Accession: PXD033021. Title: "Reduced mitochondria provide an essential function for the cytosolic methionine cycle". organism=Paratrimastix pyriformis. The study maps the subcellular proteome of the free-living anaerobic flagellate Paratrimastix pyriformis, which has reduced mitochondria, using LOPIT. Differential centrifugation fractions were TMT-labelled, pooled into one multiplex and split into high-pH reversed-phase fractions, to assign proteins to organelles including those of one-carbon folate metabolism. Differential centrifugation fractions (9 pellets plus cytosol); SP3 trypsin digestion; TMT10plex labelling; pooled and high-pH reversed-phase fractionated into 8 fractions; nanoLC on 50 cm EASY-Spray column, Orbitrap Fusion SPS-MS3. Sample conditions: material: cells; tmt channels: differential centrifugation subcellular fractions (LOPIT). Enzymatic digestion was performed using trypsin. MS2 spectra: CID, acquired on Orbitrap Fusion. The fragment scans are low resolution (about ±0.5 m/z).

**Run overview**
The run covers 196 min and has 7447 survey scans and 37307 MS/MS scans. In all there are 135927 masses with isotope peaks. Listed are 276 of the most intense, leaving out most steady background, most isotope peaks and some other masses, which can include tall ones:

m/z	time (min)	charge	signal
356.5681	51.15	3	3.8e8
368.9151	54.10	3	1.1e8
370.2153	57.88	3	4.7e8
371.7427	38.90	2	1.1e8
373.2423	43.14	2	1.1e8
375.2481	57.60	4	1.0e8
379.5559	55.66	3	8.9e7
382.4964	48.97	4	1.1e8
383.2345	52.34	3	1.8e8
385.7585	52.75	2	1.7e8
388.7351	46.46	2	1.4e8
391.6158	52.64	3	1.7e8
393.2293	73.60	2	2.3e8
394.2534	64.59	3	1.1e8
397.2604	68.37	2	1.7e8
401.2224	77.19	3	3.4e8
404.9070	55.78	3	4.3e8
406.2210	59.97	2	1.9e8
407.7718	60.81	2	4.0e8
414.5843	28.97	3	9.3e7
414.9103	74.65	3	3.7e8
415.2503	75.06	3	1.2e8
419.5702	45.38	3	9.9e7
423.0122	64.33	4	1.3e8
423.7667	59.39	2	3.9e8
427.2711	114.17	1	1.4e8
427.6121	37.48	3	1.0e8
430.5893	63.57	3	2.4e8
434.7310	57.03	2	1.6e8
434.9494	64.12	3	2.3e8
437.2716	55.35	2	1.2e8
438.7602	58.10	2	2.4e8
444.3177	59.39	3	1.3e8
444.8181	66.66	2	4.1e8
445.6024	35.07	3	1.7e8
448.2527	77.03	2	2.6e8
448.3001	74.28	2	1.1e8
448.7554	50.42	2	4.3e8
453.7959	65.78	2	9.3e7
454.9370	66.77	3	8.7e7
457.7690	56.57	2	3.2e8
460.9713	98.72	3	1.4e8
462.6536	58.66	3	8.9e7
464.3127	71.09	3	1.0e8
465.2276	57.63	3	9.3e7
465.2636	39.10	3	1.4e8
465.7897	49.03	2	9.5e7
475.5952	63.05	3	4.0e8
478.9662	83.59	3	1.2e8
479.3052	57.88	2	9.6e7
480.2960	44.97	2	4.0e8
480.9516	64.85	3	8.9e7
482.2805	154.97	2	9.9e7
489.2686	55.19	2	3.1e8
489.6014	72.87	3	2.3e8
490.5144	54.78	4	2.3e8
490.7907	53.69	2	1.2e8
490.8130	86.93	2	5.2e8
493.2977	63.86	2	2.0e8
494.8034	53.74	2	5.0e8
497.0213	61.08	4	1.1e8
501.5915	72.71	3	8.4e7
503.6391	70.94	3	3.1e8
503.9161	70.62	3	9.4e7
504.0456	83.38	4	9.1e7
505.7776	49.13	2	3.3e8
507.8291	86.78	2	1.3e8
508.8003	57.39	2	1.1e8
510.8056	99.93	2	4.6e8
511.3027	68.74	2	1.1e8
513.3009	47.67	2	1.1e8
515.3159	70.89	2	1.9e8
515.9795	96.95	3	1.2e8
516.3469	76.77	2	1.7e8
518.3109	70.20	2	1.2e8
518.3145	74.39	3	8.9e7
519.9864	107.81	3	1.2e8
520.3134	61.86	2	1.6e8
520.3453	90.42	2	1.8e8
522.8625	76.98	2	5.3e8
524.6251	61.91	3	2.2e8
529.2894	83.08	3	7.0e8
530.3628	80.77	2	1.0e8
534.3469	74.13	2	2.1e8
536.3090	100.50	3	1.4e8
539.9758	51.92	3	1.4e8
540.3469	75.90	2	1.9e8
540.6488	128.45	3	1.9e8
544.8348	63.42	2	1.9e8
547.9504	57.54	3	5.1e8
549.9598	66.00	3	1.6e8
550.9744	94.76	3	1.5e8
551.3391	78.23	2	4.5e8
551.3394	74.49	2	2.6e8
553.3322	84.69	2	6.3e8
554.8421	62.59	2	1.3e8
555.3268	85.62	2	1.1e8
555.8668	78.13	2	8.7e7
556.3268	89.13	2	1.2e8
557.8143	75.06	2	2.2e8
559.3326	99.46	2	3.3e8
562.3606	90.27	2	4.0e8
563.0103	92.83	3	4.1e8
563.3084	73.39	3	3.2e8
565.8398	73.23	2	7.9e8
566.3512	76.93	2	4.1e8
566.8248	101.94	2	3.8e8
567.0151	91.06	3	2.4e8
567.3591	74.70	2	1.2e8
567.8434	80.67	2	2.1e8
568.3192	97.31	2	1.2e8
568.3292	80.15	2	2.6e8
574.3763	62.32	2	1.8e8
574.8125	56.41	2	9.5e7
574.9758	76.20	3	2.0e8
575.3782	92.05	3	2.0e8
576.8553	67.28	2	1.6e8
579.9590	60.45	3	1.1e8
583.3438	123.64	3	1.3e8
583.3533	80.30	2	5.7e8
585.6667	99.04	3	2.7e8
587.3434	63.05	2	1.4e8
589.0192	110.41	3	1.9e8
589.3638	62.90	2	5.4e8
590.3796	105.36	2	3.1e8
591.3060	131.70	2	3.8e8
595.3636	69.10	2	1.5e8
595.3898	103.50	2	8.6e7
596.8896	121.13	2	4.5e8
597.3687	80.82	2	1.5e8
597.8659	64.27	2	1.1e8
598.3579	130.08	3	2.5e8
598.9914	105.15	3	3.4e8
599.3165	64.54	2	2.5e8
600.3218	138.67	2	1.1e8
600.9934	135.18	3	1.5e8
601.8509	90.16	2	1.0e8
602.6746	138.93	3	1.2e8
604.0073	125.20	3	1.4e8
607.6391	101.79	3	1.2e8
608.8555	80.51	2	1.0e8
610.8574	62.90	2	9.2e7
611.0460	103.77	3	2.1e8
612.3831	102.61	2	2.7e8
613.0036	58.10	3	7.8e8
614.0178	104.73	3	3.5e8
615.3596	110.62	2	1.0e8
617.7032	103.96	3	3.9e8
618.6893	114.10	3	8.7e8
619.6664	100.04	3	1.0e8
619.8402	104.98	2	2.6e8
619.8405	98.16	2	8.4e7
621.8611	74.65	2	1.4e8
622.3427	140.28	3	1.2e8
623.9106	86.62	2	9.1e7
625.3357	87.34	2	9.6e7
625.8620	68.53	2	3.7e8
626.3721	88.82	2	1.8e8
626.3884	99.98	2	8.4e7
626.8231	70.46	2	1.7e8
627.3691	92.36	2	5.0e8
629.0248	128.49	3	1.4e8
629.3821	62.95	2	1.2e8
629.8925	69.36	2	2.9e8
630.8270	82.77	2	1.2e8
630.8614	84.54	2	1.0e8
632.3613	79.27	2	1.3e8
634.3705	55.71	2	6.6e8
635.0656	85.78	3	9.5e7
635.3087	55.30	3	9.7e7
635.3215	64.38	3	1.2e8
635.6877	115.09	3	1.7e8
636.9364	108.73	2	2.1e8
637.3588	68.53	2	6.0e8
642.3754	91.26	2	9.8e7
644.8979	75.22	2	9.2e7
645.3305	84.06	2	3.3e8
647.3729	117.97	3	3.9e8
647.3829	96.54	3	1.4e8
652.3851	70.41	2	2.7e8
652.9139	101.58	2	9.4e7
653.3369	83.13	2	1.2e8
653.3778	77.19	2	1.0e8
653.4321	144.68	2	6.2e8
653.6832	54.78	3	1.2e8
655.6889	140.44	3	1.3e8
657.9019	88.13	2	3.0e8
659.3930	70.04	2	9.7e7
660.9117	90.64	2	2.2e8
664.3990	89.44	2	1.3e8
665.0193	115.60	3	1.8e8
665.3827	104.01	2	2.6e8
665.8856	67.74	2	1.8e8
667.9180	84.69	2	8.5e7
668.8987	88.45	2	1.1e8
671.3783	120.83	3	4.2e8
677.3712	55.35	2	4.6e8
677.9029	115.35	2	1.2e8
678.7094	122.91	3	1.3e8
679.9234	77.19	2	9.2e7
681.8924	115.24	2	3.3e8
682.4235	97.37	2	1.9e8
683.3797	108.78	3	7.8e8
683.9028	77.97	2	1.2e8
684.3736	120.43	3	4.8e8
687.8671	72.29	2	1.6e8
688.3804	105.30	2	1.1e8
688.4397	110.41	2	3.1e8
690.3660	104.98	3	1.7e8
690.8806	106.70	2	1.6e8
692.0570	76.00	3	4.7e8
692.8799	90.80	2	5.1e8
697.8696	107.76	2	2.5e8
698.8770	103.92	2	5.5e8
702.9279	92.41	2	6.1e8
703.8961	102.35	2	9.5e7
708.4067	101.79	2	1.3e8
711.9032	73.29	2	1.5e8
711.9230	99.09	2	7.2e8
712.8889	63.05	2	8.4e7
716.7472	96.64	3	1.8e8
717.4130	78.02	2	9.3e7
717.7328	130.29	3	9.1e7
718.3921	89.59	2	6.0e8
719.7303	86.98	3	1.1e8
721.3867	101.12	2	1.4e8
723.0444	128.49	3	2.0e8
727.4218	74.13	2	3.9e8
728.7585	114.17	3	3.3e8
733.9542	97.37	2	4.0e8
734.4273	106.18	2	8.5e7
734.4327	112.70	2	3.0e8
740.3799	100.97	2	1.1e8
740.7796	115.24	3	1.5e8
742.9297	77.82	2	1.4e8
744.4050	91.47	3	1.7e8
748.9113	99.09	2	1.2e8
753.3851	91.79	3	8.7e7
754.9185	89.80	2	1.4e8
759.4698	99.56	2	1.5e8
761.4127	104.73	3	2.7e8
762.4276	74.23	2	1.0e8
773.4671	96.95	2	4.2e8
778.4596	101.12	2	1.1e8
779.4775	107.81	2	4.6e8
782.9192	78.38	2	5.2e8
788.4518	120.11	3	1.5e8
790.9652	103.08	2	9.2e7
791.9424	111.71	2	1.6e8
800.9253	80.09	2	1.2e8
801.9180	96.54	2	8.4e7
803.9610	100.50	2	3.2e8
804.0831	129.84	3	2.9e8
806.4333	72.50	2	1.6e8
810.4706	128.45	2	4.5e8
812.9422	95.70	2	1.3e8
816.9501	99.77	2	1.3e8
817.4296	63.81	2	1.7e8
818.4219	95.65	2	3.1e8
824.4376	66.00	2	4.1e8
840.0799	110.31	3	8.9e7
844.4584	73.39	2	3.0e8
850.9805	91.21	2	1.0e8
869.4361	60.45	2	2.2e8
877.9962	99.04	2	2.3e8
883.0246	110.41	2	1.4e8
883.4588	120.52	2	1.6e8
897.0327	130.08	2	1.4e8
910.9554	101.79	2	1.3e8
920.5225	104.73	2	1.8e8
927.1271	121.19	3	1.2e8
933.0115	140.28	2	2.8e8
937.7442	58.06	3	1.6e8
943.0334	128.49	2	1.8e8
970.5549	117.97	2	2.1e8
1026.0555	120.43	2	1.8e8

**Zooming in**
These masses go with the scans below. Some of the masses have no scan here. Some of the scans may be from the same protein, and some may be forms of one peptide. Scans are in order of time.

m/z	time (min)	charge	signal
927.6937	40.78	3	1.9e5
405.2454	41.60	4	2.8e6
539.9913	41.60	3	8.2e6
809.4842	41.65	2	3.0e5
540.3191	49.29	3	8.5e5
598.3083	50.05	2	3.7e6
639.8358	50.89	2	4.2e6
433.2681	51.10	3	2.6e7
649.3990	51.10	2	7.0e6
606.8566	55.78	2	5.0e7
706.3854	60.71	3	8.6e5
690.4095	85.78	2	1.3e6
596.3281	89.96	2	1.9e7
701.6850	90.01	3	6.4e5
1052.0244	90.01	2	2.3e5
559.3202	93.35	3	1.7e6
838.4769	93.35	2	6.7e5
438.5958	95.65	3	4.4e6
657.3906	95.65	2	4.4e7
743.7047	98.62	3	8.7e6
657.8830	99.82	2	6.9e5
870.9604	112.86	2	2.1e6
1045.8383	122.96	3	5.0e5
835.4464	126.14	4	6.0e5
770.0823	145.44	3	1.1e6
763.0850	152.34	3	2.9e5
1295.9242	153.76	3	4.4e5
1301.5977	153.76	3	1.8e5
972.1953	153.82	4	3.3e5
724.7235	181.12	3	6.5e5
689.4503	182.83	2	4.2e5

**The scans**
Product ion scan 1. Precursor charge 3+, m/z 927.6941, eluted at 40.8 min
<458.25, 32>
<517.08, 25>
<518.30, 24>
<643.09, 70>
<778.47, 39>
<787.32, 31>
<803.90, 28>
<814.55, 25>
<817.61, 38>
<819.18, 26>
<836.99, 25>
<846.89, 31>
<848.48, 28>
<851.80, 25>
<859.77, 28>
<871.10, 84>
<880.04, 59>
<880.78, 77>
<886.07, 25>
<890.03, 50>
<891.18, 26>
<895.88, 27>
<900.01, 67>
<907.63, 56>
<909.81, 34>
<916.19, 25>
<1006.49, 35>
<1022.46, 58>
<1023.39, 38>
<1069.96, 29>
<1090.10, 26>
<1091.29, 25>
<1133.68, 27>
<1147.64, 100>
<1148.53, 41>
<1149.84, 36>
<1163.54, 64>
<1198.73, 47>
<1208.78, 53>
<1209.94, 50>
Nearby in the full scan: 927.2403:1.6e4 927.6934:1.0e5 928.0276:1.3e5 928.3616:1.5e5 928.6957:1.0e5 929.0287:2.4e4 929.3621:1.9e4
Annotated peaks: no assignments
Proposed sequence: unknown

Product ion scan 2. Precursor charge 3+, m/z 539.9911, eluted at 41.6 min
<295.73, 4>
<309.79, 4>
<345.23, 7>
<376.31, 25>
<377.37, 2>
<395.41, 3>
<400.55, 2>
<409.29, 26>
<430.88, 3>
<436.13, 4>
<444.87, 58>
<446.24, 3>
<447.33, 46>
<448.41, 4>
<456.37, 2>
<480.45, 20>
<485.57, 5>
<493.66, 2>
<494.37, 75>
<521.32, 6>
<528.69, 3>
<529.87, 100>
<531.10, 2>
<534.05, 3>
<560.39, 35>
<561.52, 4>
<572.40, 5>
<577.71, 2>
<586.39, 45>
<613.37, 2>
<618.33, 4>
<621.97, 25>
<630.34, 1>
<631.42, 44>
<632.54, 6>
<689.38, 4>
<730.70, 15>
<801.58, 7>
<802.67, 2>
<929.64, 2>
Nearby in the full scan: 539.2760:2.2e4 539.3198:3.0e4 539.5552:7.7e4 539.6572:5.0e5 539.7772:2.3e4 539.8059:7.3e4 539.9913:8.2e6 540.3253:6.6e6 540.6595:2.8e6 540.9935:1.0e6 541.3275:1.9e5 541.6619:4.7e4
Annotated peaks:
y1 +K(+229.16): 376.31
y2 +A: 447.33
y3 +L: 560.39
y4 +A: 631.42
y5 +V: 730.70
y6 +A: 801.58
y7 +Q: 929.64
b3 +(+229.16)-HNH: 618.33
b3 2+: 309.79
b4 +A: 689.38
b4 2+: 345.23
b5 2+ +Q: 409.29
b6 2+ +A: 444.87
b7 2+ +V: 494.37
b8 2+ +A: 529.87
b9 2+ +L: 586.39
b10 2+ +A: 621.97
y1 isotope: 377.37
y2 isotope: 448.41
y3 isotope: 561.52
y4 isotope: 632.54
y6 isotope: 802.67
Proposed sequence: (+229.16)-HNHAQAVALAK(+229.16)
Reliability: 99%

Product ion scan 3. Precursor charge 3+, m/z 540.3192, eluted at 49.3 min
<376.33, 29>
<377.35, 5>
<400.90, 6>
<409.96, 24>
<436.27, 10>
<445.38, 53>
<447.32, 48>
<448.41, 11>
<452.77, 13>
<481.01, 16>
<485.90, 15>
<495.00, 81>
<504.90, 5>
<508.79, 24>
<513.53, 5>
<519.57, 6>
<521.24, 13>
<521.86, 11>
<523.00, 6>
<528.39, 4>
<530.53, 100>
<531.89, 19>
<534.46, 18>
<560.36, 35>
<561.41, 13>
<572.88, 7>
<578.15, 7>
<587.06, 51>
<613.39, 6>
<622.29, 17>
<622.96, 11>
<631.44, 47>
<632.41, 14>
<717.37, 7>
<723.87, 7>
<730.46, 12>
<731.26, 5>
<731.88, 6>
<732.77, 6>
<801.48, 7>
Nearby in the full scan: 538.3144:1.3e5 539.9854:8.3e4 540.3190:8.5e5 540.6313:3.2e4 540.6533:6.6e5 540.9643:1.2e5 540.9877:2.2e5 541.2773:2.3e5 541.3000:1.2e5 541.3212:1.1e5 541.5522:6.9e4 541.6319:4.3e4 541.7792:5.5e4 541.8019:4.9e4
Compared with scan 2, the neutral mass is about 0.98 Da heavier. Shared peaks include that scan's b10 2+, y1, y2, y3, y4, y5 and y6.
Annotated peaks:
y1 +K(+229.16): 376.33
y2 +A: 447.32
y3 +L: 560.36
y4 +A: 631.44
y5 +V: 730.46
y6 +A: 801.48
b5 2+: 409.96
b6 2+ +A: 445.38
b7 2+ +V: 495.00
b8 2+ +A: 530.53
b9 2+ +L: 587.06
b10 2+ +A: 622.29
b6-H2O 2+: 436.27
b7-H2O 2+: 485.90
b8-H2O 2+: 521.24
prec-H2O 3+: 534.46
y1 isotope: 377.35
y2 isotope: 448.41
y3 isotope: 561.41
y4 isotope: 632.41
y5 isotope: 731.26
Proposed sequence: (+229.16)-HNHAQ(+0.98)AVALAK(+229.16)
Reliability: 50%
Not ruled out: (+229.16)-HN(+0.98)HAQAVALAK(+229.16) (prob. 40%)
The fragments leave the site open.

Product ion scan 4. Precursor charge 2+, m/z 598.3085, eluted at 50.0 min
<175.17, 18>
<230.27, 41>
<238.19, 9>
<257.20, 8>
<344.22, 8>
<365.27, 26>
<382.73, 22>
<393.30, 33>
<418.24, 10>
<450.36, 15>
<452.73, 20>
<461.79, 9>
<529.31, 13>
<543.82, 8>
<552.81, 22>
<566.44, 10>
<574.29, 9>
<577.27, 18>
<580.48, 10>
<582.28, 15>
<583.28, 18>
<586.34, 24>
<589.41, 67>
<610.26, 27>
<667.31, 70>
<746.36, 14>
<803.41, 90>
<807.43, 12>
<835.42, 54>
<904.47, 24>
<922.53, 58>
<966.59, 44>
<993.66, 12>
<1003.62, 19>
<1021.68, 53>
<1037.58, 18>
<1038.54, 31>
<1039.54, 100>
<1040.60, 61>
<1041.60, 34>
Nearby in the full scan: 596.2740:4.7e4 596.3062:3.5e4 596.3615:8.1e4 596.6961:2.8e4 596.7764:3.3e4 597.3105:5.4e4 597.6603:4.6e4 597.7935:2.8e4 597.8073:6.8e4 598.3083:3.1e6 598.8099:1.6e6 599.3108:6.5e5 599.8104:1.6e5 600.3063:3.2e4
Annotated peaks:
y1 +R: 175.17
y5: 529.31
y6 +G: 586.34
y7 +C(+57.02): 746.36
y8 +G: 803.41
b1 +(+229.16)-Y: 393.30
b2 +G: 450.36
b3 +C(+57.02): 610.26
b4 +G: 667.31
b6 +PA: 835.42
b7 +S: 922.53
y2-NH3: 257.20
y3-NH3: 344.22
b7-H2O: 904.47
a1: 365.27
a3: 582.28
a6: 807.43
prec-H2O 2+: 589.41
Proposed sequence: (+229.16)-YGC(+57.02)GPASVR
Reliability: 99%

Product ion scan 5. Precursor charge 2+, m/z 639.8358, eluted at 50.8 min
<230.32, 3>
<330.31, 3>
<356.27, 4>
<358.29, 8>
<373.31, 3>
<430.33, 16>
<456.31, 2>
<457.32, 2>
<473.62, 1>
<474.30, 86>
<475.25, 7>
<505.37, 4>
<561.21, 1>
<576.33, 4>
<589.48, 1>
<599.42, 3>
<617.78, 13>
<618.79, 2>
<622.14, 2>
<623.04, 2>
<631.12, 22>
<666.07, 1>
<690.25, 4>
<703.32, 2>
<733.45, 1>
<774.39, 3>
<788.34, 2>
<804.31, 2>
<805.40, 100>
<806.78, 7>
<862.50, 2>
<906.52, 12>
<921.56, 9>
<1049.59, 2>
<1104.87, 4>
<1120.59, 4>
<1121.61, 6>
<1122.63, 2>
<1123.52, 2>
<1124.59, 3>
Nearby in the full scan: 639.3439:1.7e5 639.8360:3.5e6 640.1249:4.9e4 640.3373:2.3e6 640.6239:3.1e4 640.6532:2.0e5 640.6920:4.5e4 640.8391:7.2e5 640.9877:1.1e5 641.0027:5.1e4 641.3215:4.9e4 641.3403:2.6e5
Annotated peaks:
y3 +PTR: 373.31
y4 +T: 474.30
y7 +AND: 774.39
y8 +F: 921.56
b1 +(+229.16)-Q: 358.29
b2 +F: 505.37
b3 +A: 576.33
b5 +ND: 805.40
b6 +T: 906.52
y3-NH3: 356.27
y4-H2O: 456.31
b5-NH3: 788.34
a1: 330.31
prec-H2O 2+: 631.12
y4 isotope: 475.25
Proposed sequence: (+229.16)-QFANDTPTR
Reliability: 99%

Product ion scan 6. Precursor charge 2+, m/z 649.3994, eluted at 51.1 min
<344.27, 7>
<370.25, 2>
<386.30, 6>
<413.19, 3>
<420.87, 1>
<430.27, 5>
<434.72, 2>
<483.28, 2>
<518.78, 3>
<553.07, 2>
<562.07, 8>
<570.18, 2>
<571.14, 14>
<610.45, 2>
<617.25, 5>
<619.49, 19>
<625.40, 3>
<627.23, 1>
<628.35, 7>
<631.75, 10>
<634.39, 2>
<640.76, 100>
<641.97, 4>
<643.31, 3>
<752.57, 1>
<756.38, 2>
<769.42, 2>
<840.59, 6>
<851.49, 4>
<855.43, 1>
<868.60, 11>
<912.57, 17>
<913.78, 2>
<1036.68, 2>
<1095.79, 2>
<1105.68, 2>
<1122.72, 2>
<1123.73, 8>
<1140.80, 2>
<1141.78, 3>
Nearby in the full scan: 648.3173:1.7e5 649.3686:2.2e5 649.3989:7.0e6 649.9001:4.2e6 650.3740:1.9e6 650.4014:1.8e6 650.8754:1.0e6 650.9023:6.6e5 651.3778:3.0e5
Annotated peaks:
y4: 430.27
y7 +GGV: 643.31
y8 +L: 756.38
y10 +GV: 912.57
b1 +(+229.16)-R: 386.30
b7: 868.60
b9 +PA: 1036.68
b10 +S: 1123.73
y4-NH3: 413.19
y7-H2O: 625.40
b7-NH3: 851.49
b10-H2O: 1105.68
a7: 840.59
prec-H2O 2+: 640.76
Proposed sequence: (+229.16)-RGVLGGVPASR
Reliability: 99%

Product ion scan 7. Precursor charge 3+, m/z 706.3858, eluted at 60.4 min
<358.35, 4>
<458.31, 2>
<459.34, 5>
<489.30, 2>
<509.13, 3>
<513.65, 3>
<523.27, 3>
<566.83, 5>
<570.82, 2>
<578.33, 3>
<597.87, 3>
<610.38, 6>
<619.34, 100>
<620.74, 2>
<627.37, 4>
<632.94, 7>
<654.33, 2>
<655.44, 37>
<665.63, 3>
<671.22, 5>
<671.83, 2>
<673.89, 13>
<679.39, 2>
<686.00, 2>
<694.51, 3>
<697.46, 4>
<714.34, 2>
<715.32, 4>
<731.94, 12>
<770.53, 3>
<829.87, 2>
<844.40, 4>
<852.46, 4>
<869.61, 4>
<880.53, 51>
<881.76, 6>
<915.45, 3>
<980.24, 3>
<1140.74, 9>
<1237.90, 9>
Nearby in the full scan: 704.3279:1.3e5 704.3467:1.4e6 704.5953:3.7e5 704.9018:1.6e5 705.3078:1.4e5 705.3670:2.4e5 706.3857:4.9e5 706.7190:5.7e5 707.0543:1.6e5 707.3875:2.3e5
Annotated peaks:
y3 +K(+229.16)DS: 578.33
y4 +H: 715.32
y5 +E: 844.40
y6 +A: 915.45
y8 +PQ: 1140.74
y8 2+: 570.82
y9 +P: 1237.90
y9 2+: 619.34
y11 2+ +PQ: 731.94
y13 2+ +PV: 829.87
b2 +(+229.16)-QT: 459.34
b4 +PV: 655.44
b12 2+: 770.53
y4-H2O: 697.46
y9-H2O 2+: 610.38
b6 or y14 2+: 880.53
Proposed sequence: (+229.16)-QTPVPQPPQAEHK(+229.16)DS
Reliability: 99%

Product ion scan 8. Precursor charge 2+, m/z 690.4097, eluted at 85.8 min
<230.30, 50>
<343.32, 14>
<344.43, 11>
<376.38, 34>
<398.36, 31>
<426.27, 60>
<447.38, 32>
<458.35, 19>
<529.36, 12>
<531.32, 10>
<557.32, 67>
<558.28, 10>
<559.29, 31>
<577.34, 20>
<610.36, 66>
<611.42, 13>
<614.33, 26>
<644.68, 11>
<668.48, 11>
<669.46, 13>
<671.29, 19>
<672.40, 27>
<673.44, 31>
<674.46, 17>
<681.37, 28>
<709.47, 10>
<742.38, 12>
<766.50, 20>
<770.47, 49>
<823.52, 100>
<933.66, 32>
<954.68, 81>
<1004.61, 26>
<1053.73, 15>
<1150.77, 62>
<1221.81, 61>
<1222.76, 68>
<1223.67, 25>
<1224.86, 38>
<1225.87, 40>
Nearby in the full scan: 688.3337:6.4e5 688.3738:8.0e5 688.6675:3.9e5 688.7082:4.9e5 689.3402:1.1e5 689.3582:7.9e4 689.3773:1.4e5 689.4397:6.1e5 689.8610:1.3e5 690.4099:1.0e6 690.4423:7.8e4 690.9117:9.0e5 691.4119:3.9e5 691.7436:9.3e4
Annotated peaks:
y1 +K(+229.16): 376.38
y2 +A: 447.38
y3 +Y: 610.36
y4 +V: 709.47
y5 +G: 766.50
y6 +G: 823.52
y7 +M: 954.68
y8 +V: 1053.73
b2 +(+229.16)-PV: 426.27
b3 +M: 557.32
b4 +G: 614.33
b5 +G: 671.29
b6 +V: 770.47
b7 +Y: 933.66
b8 +A: 1004.61
a2: 398.36
a3: 529.36
prec-H2O 2+: 681.37
b3 isotope: 558.28
y3 isotope: 611.42
Proposed sequence: (+229.16)-PVMGGVYAK(+229.16)
Reliability: 99%

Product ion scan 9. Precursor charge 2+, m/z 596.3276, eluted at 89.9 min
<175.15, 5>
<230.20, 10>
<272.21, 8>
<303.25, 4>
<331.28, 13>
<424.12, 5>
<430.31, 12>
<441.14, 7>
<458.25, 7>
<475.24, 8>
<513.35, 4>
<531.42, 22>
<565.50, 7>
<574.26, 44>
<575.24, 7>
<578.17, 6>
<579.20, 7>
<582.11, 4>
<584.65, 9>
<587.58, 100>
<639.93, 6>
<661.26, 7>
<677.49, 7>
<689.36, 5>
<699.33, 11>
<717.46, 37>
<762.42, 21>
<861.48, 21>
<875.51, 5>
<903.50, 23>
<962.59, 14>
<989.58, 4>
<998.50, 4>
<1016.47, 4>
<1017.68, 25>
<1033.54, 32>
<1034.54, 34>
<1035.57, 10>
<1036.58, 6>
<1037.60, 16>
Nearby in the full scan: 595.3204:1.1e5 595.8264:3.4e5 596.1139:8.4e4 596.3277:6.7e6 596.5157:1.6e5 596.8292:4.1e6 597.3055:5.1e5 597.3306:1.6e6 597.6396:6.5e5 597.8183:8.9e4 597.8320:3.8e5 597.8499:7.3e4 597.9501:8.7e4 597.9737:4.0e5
Annotated peaks:
y1 +R: 175.15
y3 +WN: 475.24
y4 +W: 661.26
y5 +T: 762.42
y6 +V: 861.48
b1 +(+229.16)-T: 331.28
b2 +V: 430.31
b3 +T: 531.42
b4 +W: 717.46
b5 +W: 903.50
b6 +N: 1017.68
y2-NH3: 272.21
y3-NH3: 458.25
b3-H2O: 513.35
b4-H2O: 699.33
a1: 303.25
a4: 689.36
a5: 875.51
a6: 989.58
prec-H2O 2+: 587.58
Proposed sequence: (+229.16)-TVTWWNR
Reliability: 99%

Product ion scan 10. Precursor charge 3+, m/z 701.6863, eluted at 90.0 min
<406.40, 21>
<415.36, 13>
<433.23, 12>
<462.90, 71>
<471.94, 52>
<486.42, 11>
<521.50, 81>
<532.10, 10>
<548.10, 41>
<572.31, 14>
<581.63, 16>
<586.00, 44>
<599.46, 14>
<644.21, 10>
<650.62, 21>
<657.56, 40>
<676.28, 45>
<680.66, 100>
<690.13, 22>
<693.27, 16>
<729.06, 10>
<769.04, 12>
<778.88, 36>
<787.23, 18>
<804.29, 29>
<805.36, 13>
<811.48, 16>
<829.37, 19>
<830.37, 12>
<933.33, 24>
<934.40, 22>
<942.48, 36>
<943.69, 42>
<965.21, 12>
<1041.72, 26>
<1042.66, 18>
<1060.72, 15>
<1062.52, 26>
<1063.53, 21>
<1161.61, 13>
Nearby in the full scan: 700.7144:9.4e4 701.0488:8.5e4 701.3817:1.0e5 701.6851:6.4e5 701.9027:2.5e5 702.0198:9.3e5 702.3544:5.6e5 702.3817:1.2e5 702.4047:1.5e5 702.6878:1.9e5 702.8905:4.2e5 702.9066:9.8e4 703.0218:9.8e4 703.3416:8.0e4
Annotated peaks:
y3 +EER: 433.23
y4 +D: 548.10
y5 +Q: 676.28
y6 +Q: 804.29
y7 +E: 933.33
y8 +E: 1062.52
y8 2+: 532.10
y9 2+ +V: 581.63
b3 +(+229.16)-QQI: 599.46
b5 +ET: 829.37
b5 2+: 415.36
b6 +I: 942.48
b6 2+: 471.94
b7 2+ +V: 521.50
b8 2+ +E: 586.00
b9 2+ +E: 650.62
b11 2+ +QQ: 778.88
b14 2+ +DEE: 965.21
y6-NH3: 787.23
y9-H2O 2+: 572.31
b5-H2O: 811.48
y6 isotope: 805.36
b5 isotope: 830.37
y8 isotope: 1063.53
Proposed sequence: (+229.16)-QQIETIVEEQQDEER
Reliability: 99%

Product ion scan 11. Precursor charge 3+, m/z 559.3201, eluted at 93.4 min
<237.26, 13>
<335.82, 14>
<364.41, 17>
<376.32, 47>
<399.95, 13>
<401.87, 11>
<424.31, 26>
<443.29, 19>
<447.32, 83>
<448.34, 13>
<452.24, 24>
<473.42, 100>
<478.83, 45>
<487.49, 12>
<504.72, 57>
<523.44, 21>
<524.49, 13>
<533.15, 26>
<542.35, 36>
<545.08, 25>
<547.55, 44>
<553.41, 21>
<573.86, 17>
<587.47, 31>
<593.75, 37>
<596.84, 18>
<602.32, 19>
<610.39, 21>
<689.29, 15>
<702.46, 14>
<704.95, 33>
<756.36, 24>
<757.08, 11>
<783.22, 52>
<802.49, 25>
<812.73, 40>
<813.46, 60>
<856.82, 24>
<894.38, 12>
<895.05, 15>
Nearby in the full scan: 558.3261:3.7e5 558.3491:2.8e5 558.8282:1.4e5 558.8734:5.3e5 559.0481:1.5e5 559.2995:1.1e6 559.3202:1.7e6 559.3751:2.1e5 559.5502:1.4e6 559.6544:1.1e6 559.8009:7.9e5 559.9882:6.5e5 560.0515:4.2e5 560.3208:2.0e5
Annotated peaks:
y1 +K(+229.16): 376.32
y2 +P: 473.42
y2 2+: 237.26
y3 +N: 587.47
y4 +D: 702.46
b5: 689.29
b6 +L: 802.49
b6 2+: 401.87
b7 2+ +T: 452.24
b7-H2O 2+: 443.29
b8-H2O 2+: 478.83
b10 2+ or y10 2+: 602.32
prec-H2O 3+: 553.41
Proposed sequence: (+229.16)-MISGALTADNPK(+229.16)
Reliability: 99%

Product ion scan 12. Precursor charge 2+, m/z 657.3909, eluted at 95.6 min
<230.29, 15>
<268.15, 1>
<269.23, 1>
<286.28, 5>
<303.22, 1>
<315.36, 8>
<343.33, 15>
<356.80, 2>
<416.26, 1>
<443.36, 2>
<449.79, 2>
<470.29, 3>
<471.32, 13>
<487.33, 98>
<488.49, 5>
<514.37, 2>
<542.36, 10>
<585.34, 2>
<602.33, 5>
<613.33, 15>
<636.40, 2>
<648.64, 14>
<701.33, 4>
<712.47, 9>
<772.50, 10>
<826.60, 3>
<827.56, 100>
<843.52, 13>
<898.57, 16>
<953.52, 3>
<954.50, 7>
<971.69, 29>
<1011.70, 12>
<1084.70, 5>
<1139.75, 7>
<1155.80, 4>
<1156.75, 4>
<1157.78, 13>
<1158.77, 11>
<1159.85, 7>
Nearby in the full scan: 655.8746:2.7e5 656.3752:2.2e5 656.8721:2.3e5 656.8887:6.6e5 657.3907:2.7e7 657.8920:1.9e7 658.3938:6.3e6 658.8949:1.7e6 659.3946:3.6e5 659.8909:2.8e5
Annotated peaks:
y2 +QR: 303.22
y3 +L: 416.26
y4 +A: 487.33
y5 +D: 602.33
y6 +V: 701.33
y7 +A: 772.50
y8 +A: 843.52
y9 +Q: 971.69
b1 +(+229.16)-I: 343.33
b2 +Q: 471.32
b3 +A: 542.36
b4 +A: 613.33
b5 +V: 712.47
b6 +D: 827.56
b7 +A: 898.57
b8 +L: 1011.70
b9 +Q: 1139.75
y2-NH3: 286.28
y4-NH3: 470.29
y8-NH3: 826.60
y9-H2O: 953.52
y9-NH3: 954.50
a1: 315.36
a2: 443.36
a3: 514.37
prec-H2O 2+: 648.64
y4 isotope: 488.49
Proposed sequence: (+229.16)-IQAAVDALQR
Reliability: 99%

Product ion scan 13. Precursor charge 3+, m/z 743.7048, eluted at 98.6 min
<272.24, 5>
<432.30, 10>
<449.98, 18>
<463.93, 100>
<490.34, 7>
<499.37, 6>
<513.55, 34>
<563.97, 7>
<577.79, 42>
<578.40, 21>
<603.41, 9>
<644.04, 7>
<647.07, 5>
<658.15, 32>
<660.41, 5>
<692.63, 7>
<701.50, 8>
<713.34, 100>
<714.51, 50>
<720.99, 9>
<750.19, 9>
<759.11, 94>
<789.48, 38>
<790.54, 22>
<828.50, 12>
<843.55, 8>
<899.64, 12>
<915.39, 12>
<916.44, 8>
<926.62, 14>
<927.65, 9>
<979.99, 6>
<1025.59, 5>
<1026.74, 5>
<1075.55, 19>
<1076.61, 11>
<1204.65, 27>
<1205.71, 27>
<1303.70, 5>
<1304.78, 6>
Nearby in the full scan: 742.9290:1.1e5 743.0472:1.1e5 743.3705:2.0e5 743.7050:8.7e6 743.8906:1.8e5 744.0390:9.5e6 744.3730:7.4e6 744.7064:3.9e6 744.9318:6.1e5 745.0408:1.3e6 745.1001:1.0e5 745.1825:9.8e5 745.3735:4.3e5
Annotated peaks:
y2 +PR: 272.24
y3 +C(+57.02): 432.30
y6 +PAL: 713.34
y7 +D: 828.50
y8 +S: 915.39
y9 +C(+57.02): 1075.55
y10 +E: 1204.65
y11 +V: 1303.70
y12 2+ +H: 720.99
b2 +(+229.16)-FI: 490.34
b3 +I: 603.41
b4 +G: 660.41
b5 +E: 789.48
b6 +H: 926.62
b6 2+: 463.93
b7 +V: 1025.59
b7 2+: 513.55
b8 2+ +E: 577.79
b9 2+ +C(+57.02): 658.15
b10 2+ +S: 701.50
b11 2+ +D: 759.11
b14 2+ +PAL: 899.64
b10-H2O 2+: 692.63
b11-H2O 2+: 750.19
y6 isotope: 714.51
b5 isotope: 790.54
y8 isotope: 916.44
b6 isotope: 927.65
y9 isotope: 1076.61
Proposed sequence: (+229.16)-FIIGEHVEC(+57.02)SDPALC(+57.02)PR
Reliability: 99%

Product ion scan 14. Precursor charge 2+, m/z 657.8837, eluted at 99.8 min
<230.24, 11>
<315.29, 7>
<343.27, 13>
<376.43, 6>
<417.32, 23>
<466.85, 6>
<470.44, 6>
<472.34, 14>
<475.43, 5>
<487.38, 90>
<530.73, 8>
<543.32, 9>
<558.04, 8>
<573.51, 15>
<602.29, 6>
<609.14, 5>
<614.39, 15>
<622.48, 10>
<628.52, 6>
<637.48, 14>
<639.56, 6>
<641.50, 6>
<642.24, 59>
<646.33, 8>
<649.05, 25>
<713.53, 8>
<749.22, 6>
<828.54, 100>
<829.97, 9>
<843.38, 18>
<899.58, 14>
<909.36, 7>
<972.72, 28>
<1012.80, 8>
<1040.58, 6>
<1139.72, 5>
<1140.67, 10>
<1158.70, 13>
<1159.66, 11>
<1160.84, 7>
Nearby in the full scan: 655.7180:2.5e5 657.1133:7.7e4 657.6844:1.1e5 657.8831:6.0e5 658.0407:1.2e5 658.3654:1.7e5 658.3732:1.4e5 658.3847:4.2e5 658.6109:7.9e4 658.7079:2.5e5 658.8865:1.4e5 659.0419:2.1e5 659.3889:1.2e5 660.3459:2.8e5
Relative to scan 12, the neutral mass is about 0.99 Da heavier. Recurring here: that scan's b1, y4, y5 and y8.
Annotated peaks:
y4: 487.38
y5 +D: 602.29
y8 +AAV: 843.38
y9 +Q(+0.98): 972.72
b1 +(+229.16)-I: 343.27
b2 +Q(+0.98): 472.34
b3 +A: 543.32
b4 +A: 614.39
b5 +V: 713.53
b6 +D: 828.54
b7 +A: 899.58
b8 +L: 1012.80
b9 +Q: 1140.67
y4-NH3: 470.44
a1: 315.29
prec-H2O 2+: 649.05
Proposed sequence: (+229.16)-IQ(+0.98)AAVDALQR
Reliability: 99%

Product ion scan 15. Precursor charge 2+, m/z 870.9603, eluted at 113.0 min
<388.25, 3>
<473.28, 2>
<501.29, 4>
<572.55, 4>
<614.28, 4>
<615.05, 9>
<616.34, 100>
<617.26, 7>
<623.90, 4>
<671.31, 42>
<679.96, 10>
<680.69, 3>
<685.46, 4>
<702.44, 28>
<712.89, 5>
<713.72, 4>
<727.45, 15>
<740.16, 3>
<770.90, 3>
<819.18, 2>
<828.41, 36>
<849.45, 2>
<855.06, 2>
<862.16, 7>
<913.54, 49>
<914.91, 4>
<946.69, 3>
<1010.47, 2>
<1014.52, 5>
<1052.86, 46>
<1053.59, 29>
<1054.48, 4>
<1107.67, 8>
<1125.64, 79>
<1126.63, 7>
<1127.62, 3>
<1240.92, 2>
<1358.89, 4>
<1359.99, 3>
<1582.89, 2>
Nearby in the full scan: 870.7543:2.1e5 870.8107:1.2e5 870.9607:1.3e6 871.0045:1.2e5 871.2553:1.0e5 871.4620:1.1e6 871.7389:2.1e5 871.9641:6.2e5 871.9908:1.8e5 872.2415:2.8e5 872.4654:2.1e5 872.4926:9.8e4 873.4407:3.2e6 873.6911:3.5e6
Annotated peaks:
y6: 727.45
y8 +GE: 913.54
y10 +PN(+0.98): 1125.64
b2 +(+229.16)-TG: 388.25
b3 +I: 501.29
b4 +D: 616.34
b6 +PN(+0.98): 828.41
b8 +GE: 1014.52
y9-H2O: 1010.47
y10-H2O: 1107.67
a3: 473.28
a5: 685.46
prec-H2O 2+: 862.16
b4 isotope: 617.26
y10 isotope: 1126.63
Proposed sequence: (+229.16)-TGIDPN(+0.98)GEPVIGWR
Reliability: 90%

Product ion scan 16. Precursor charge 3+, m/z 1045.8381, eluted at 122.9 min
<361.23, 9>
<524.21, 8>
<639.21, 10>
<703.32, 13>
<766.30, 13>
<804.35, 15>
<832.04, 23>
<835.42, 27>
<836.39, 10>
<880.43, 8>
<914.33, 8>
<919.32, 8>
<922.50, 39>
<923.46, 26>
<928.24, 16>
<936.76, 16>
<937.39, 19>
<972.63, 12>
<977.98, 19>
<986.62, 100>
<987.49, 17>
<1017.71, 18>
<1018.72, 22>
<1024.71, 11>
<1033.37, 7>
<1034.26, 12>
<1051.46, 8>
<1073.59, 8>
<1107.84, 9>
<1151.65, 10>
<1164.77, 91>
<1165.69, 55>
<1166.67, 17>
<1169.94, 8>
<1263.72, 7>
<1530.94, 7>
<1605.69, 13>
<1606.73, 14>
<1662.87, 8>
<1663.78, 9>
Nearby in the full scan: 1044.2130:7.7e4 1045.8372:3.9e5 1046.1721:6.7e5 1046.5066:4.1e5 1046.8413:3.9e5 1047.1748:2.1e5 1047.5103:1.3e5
Annotated peaks:
y3 +SVR: 361.23
y4 +Y: 524.21
y5 +D: 639.21
y7 +PV: 835.42
y8 +S: 922.50
y9 +E: 1051.46
y10 +I: 1164.77
y11 +V: 1263.72
y14 +GPL: 1530.94
y14 2+: 766.30
b5: 703.32
b6 +T: 804.35
b7 +N(+0.98): 919.32
b14: 1605.69
b15 2+ +G: 832.04
b16 2+ +P: 880.43
b17 2+ +L: 937.39
b18 2+ +V: 986.62
b20 2+ +IE: 1107.84
y9-H2O: 1033.37
b19-H2O 2+: 1034.26
y7 isotope: 836.39
y8 isotope: 923.46
y10 isotope: 1165.69
b14 isotope: 1606.73
Proposed sequence: (+229.16)-SPM(+15.99)AATN(+0.98)GAGEEDQGPLVIESPVDYSVR
Reliability: 80%
Not ruled out: (+229.16)-SPM(+15.99)AATNGAGEEDQ(+0.98)GPLVIESPVDYSVR (prob. 5%)
The fragments leave the site open.

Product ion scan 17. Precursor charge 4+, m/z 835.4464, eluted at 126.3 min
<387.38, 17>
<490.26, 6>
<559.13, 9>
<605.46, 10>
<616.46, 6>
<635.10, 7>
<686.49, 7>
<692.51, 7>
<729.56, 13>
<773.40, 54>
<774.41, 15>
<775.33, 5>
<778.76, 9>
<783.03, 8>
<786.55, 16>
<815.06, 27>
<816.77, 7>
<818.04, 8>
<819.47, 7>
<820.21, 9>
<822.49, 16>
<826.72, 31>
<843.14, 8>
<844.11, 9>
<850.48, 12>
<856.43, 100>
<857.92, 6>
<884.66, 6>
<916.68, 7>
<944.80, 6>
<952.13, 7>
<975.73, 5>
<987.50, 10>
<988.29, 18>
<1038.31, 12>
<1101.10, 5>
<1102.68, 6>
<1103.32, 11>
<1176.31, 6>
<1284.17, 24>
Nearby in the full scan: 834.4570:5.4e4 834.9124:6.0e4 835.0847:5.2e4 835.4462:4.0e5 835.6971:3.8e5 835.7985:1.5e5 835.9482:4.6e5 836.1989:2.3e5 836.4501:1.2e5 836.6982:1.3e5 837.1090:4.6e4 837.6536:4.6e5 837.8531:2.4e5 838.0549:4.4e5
Annotated peaks:
y3 +DNK(+229.16): 605.46
y5 +PA: 773.40
y5 2+: 387.38
y14 2+: 884.66
b6 2+: 559.13
b7 2+ +D: 616.46
b10 2+ +NLL: 786.55
b11 2+ +I: 843.14
b12 2+ +M(+15.99): 916.68
b13 2+ +A: 952.13
b14 2+ +A: 987.50
b15 2+ +T: 1038.31
b16 2+ +E: 1102.68
b17 2+ +M(+15.99): 1176.31
b19 2+ +NT: 1284.17
y6-H2O or b19 3+: 856.43
y5 isotope: 774.41
Proposed sequence: (+229.16)-LFGK(+229.16)PDDNLLIM(+15.99)AATEM(+15.99)NTPADNK(+229.16)
Reliability: 99%

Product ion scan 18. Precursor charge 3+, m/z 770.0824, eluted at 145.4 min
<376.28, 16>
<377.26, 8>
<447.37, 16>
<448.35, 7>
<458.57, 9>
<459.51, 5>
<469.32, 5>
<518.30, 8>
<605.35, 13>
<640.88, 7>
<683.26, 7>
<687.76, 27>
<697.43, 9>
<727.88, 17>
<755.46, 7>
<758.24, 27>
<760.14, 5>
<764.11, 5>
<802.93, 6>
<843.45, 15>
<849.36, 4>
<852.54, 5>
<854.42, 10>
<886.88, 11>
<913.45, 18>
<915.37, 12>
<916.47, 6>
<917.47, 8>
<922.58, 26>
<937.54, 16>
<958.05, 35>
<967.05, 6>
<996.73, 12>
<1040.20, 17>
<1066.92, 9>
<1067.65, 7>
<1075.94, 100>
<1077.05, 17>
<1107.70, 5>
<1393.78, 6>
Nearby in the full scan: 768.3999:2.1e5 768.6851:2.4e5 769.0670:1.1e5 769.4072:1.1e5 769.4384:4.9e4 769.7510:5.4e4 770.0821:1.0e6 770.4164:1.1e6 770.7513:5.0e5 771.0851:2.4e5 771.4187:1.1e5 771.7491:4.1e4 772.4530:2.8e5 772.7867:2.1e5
Annotated peaks: no assignments
Proposed sequence: unknown

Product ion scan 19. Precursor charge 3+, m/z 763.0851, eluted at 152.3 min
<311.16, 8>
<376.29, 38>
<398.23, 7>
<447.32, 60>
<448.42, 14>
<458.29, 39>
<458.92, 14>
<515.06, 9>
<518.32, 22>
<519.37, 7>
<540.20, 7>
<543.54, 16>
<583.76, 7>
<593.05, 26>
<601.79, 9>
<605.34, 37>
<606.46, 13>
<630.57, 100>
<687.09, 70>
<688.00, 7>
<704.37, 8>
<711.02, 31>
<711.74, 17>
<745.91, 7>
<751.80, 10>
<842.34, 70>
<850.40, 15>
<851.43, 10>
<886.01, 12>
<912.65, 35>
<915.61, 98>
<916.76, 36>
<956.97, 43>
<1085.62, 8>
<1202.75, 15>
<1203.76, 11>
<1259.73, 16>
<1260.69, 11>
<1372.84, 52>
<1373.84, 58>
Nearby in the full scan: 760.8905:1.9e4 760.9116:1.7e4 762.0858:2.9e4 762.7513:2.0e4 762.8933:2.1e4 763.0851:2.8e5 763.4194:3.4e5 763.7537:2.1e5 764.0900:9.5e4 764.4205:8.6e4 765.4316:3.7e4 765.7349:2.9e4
Annotated peaks:
y1 +K(+229.16): 376.29
y2 +A: 447.32
y3 +A: 518.32
y4 +S: 605.34
y5 +V: 704.37
y8 +PGG: 915.61
y8 2+: 458.29
y9 2+ +L: 515.06
y10 2+ +G: 543.54
y11 2+ +V: 593.05
y16 2+: 912.65
b8: 1202.75
b8 2+: 601.79
b9 +G: 1259.73
b9 2+: 630.57
b10 +L: 1372.84
b10 2+: 687.09
b14 2+: 842.34
b17 2+ +SAA: 956.97
y11-H2O 2+: 583.76
y10 or b7-H2O: 1085.62
y2 isotope: 448.42
y3 isotope: 519.37
y4 isotope: 606.46
y8 isotope: 916.76
b8 isotope: 1203.76
b9 isotope: 1260.69
Proposed sequence: (+229.16)-SFFN(+0.98)EFTVGLPGGVSAAK(+229.16)
Reliability: 90%

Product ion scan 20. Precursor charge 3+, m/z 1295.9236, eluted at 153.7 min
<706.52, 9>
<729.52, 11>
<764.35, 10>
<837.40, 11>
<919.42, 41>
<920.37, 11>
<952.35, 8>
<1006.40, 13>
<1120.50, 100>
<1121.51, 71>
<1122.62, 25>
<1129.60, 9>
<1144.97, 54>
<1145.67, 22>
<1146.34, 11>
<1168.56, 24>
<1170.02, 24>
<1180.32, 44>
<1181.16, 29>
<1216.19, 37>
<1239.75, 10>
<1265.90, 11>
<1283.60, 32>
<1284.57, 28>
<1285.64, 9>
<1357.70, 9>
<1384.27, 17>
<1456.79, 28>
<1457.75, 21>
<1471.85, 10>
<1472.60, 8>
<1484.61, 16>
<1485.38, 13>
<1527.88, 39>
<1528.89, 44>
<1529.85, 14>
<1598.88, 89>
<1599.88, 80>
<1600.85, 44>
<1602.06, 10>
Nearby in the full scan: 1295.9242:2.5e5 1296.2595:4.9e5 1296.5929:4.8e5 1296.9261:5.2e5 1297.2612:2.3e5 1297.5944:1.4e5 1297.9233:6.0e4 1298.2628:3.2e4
Annotated peaks:
y6: 837.40
y7 +D: 952.35
y9 +PA: 1120.50
y10 +Y: 1283.60
y20 2+: 1144.97
y21 2+ +A: 1180.32
y27 2+: 1484.61
b6: 919.42
b8 +PI: 1129.60
b10 +DL: 1357.70
b11 +V: 1456.79
b12 +A: 1527.88
b13 +A: 1598.88
y8-NH3: 1006.40
b6 isotope: 920.37
y9 isotope: 1121.51
y10 isotope: 1284.57
b11 isotope: 1457.75
b12 isotope: 1528.89
b13 isotope: 1599.88
Proposed sequence: (+229.16)-C(+57.02)SDQAQPIDLVAAPGAIYEADGMYPADMGC(+57.02)QWR
Reliability: 90%

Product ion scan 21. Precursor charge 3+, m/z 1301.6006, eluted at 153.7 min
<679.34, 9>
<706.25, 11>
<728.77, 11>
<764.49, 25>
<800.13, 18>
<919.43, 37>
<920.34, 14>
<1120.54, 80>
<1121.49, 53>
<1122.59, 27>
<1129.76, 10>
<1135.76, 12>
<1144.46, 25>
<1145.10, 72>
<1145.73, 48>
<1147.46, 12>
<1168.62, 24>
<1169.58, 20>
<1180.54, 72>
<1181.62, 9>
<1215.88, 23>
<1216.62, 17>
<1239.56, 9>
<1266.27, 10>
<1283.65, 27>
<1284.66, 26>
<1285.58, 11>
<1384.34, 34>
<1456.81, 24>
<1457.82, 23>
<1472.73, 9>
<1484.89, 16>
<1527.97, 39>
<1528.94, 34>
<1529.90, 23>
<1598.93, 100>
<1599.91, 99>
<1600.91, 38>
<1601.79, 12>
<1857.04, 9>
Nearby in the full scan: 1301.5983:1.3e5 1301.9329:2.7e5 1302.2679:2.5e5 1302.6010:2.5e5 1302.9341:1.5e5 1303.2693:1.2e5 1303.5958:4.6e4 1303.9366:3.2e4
Annotated peaks:
y5: 706.25
y9: 1120.54
y10 +Y: 1283.65
b6: 919.43
b8 +PI: 1129.76
b11 +DLV: 1456.81
b12 +A: 1527.97
b12 2+: 764.49
b13 2+ +A: 800.13
a9: 1216.62
b13 or b28 2+: 1598.93
b6 isotope: 920.34
y9 isotope: 1121.49
y10 isotope: 1284.66
b11 isotope: 1457.82
b12 isotope: 1528.94
Proposed sequence: (+229.16)-C(+57.02)SDQAQPIDLVAAPGAIYEADGM(+15.99)YPADMGC(+57.02)QWR with an M+1 precursor
Reliability: 75%
Not ruled out: (+229.16)-C(+57.02)SDQAQPIDLVAAP(+15.99)GAIYEADGMYPADMGC(+57.02)QWR with an M+1 precursor (prob. 10%)
The fragments leave the site open.

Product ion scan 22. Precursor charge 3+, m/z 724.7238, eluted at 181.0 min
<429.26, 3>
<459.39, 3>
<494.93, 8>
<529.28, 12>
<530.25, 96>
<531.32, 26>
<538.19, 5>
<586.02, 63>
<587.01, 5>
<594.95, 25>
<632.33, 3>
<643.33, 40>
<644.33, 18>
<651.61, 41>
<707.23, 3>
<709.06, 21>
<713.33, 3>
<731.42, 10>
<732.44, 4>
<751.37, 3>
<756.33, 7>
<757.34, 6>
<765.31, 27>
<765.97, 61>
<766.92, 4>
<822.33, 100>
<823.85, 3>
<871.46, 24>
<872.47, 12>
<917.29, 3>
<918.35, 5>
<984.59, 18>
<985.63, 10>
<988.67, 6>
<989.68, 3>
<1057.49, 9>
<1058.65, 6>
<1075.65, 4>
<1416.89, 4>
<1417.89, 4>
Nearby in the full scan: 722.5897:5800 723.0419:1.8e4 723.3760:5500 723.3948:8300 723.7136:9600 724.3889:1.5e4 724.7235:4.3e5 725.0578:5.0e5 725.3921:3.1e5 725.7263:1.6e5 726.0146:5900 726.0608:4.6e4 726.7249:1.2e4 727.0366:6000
Annotated peaks: no assignments
Proposed sequence: unassigned

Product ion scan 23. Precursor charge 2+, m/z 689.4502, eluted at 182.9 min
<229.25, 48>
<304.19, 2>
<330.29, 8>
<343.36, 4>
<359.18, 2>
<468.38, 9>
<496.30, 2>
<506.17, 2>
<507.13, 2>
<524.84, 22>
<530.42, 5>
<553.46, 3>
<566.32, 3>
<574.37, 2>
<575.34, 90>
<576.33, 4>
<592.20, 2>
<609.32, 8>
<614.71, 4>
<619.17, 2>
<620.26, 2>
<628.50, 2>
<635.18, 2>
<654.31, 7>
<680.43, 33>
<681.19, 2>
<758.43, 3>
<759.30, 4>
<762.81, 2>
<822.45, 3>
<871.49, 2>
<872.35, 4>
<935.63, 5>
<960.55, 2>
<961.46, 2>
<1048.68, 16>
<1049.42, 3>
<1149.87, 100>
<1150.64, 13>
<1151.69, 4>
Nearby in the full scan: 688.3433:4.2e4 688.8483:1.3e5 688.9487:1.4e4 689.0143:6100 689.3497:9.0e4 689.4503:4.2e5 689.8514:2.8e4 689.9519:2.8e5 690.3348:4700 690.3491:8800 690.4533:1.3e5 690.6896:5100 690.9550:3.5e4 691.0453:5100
Annotated peaks: no assignments
Proposed sequence: no confident match

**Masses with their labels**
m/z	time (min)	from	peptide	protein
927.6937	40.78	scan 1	unassigned	-
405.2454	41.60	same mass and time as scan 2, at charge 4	(+229.16)-HNHAQAVALAK(+229.16)	glycine dehydrogenase (aminomethyl-transferring) (A0ABQ8UMW0)
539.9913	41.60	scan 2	(+229.16)-HNHAQAVALAK(+229.16)	glycine dehydrogenase (aminomethyl-transferring) (A0ABQ8UMW0)
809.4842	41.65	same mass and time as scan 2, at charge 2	(+229.16)-HNHAQAVALAK(+229.16)	glycine dehydrogenase (aminomethyl-transferring) (A0ABQ8UMW0)
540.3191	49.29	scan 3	(+229.16)-HNHAQ(+0.98)AVALAK(+229.16) (site uncertain)	glycine dehydrogenase (aminomethyl-transferring) (A0ABQ8UMW0)
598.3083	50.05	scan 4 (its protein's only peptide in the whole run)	(+229.16)-YGC(+57.02)GPASVR	Uncharacterized protein (A0ABQ8UBT2) (rests on one peptide)
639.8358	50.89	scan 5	(+229.16)-QFANDTPTR	Glutaminase A (A0ABQ8UPV1)
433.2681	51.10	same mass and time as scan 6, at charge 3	(+229.16)-RGVLGGVPASR	glycine dehydrogenase (aminomethyl-transferring) (A0ABQ8UMW0)
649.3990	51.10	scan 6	(+229.16)-RGVLGGVPASR	glycine dehydrogenase (aminomethyl-transferring) (A0ABQ8UMW0)
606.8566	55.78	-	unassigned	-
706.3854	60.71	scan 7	(+229.16)-QTPVPQPPQAEHK(+229.16)DS	CUB domain-containing protein (A0ABQ8UIV4)
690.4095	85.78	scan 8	(+229.16)-PVMGGVYAK(+229.16)	Glutaminase A (A0ABQ8UPV1)
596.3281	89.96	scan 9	(+229.16)-TVTWWNR	CUB domain-containing protein (A0ABQ8UIV4)
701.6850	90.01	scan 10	(+229.16)-QQIETIVEEQQDEER	Template-activating factor I (A0ABQ8U934)
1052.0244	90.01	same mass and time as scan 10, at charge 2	(+229.16)-QQIETIVEEQQDEER	Template-activating factor I (A0ABQ8U934)
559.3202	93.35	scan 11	(+229.16)-MISGALTADNPK(+229.16)	Transmembrane 9 superfamily member (A0ABQ8ULA8)
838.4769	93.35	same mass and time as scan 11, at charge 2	(+229.16)-MISGALTADNPK(+229.16)	Transmembrane 9 superfamily member (A0ABQ8ULA8)
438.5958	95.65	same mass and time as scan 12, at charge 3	(+229.16)-IQAAVDALQR	Template-activating factor I (A0ABQ8U934)
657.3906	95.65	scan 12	(+229.16)-IQAAVDALQR	Template-activating factor I (A0ABQ8U934)
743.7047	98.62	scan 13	(+229.16)-FIIGEHVEC(+57.02)SDPALC(+57.02)PR	CUB domain-containing protein (A0ABQ8UIV4)
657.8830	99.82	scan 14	(+229.16)-IQ(+0.98)AAVDALQR	Template-activating factor I (A0ABQ8U934)
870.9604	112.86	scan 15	(+229.16)-TGIDPN(+0.98)GEPVIGWR	CUB domain-containing protein (A0ABQ8UIV4)
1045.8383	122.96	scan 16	(+229.16)-SPM(+15.99)AATN(+0.98)GAGEEDQGPLVIESPVDYSVR (site uncertain)	CUB domain-containing protein (A0ABQ8UIV4)
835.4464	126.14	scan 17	(+229.16)-LFGK(+229.16)PDDNLLIM(+15.99)AATEM(+15.99)NTPADNK(+229.16)	glycine dehydrogenase (aminomethyl-transferring) (A0ABQ8UMW0)
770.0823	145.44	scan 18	unassigned	-
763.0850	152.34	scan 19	(+229.16)-SFFN(+0.98)EFTVGLPGGVSAAK(+229.16)	glycine dehydrogenase (aminomethyl-transferring) (A0ABQ8UMW0)
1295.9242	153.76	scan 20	(+229.16)-C(+57.02)SDQAQPIDLVAAPGAIYEADGMYPADMGC(+57.02)QWR	CUB domain-containing protein (A0ABQ8UIV4)
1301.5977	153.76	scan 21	(+229.16)-C(+57.02)SDQAQPIDLVAAPGAIYEADGM(+15.99)YPADMGC(+57.02)QWR with an M+1 precursor (site uncertain)	CUB domain-containing protein (A0ABQ8UIV4)
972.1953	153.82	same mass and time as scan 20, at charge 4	(+229.16)-C(+57.02)SDQAQPIDLVAAPGAIYEADGMYPADMGC(+57.02)QWR	CUB domain-containing protein (A0ABQ8UIV4)
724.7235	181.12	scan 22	unassigned	-
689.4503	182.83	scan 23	unassigned	-

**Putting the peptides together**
- Scans 2, 3, 6, 17 and 19: 4 peptides of glycine dehydrogenase (aminomethyl-transferring) (PAPYR_3126, A0ABQ8UMW0). These scans cover residues 386-396, 410-427 and 435-469 of its 479 residues.
- Scans 5 and 8: 2 peptides of Glutaminase A (PAPYR_4130, A0ABQ8UPV1). These scans cover residues 639-647 and 668-676 of its 687 residues.
- Scans 7, 9, 13, 15, 16, 20 and 21: 6 peptides of CUB domain-containing protein (PAPYR_7370, A0ABQ8UIV4). These scans cover residues 81-113, 659-672, 788-804, 976-1010 and 1080-1094 of its 1094 residues.
- Scans 10, 12 and 14: 2 peptides of Template-activating factor I (PAPYR_10315, A0ABQ8U934). These scans cover residues 21-30 and 33-47 of its 255 residues.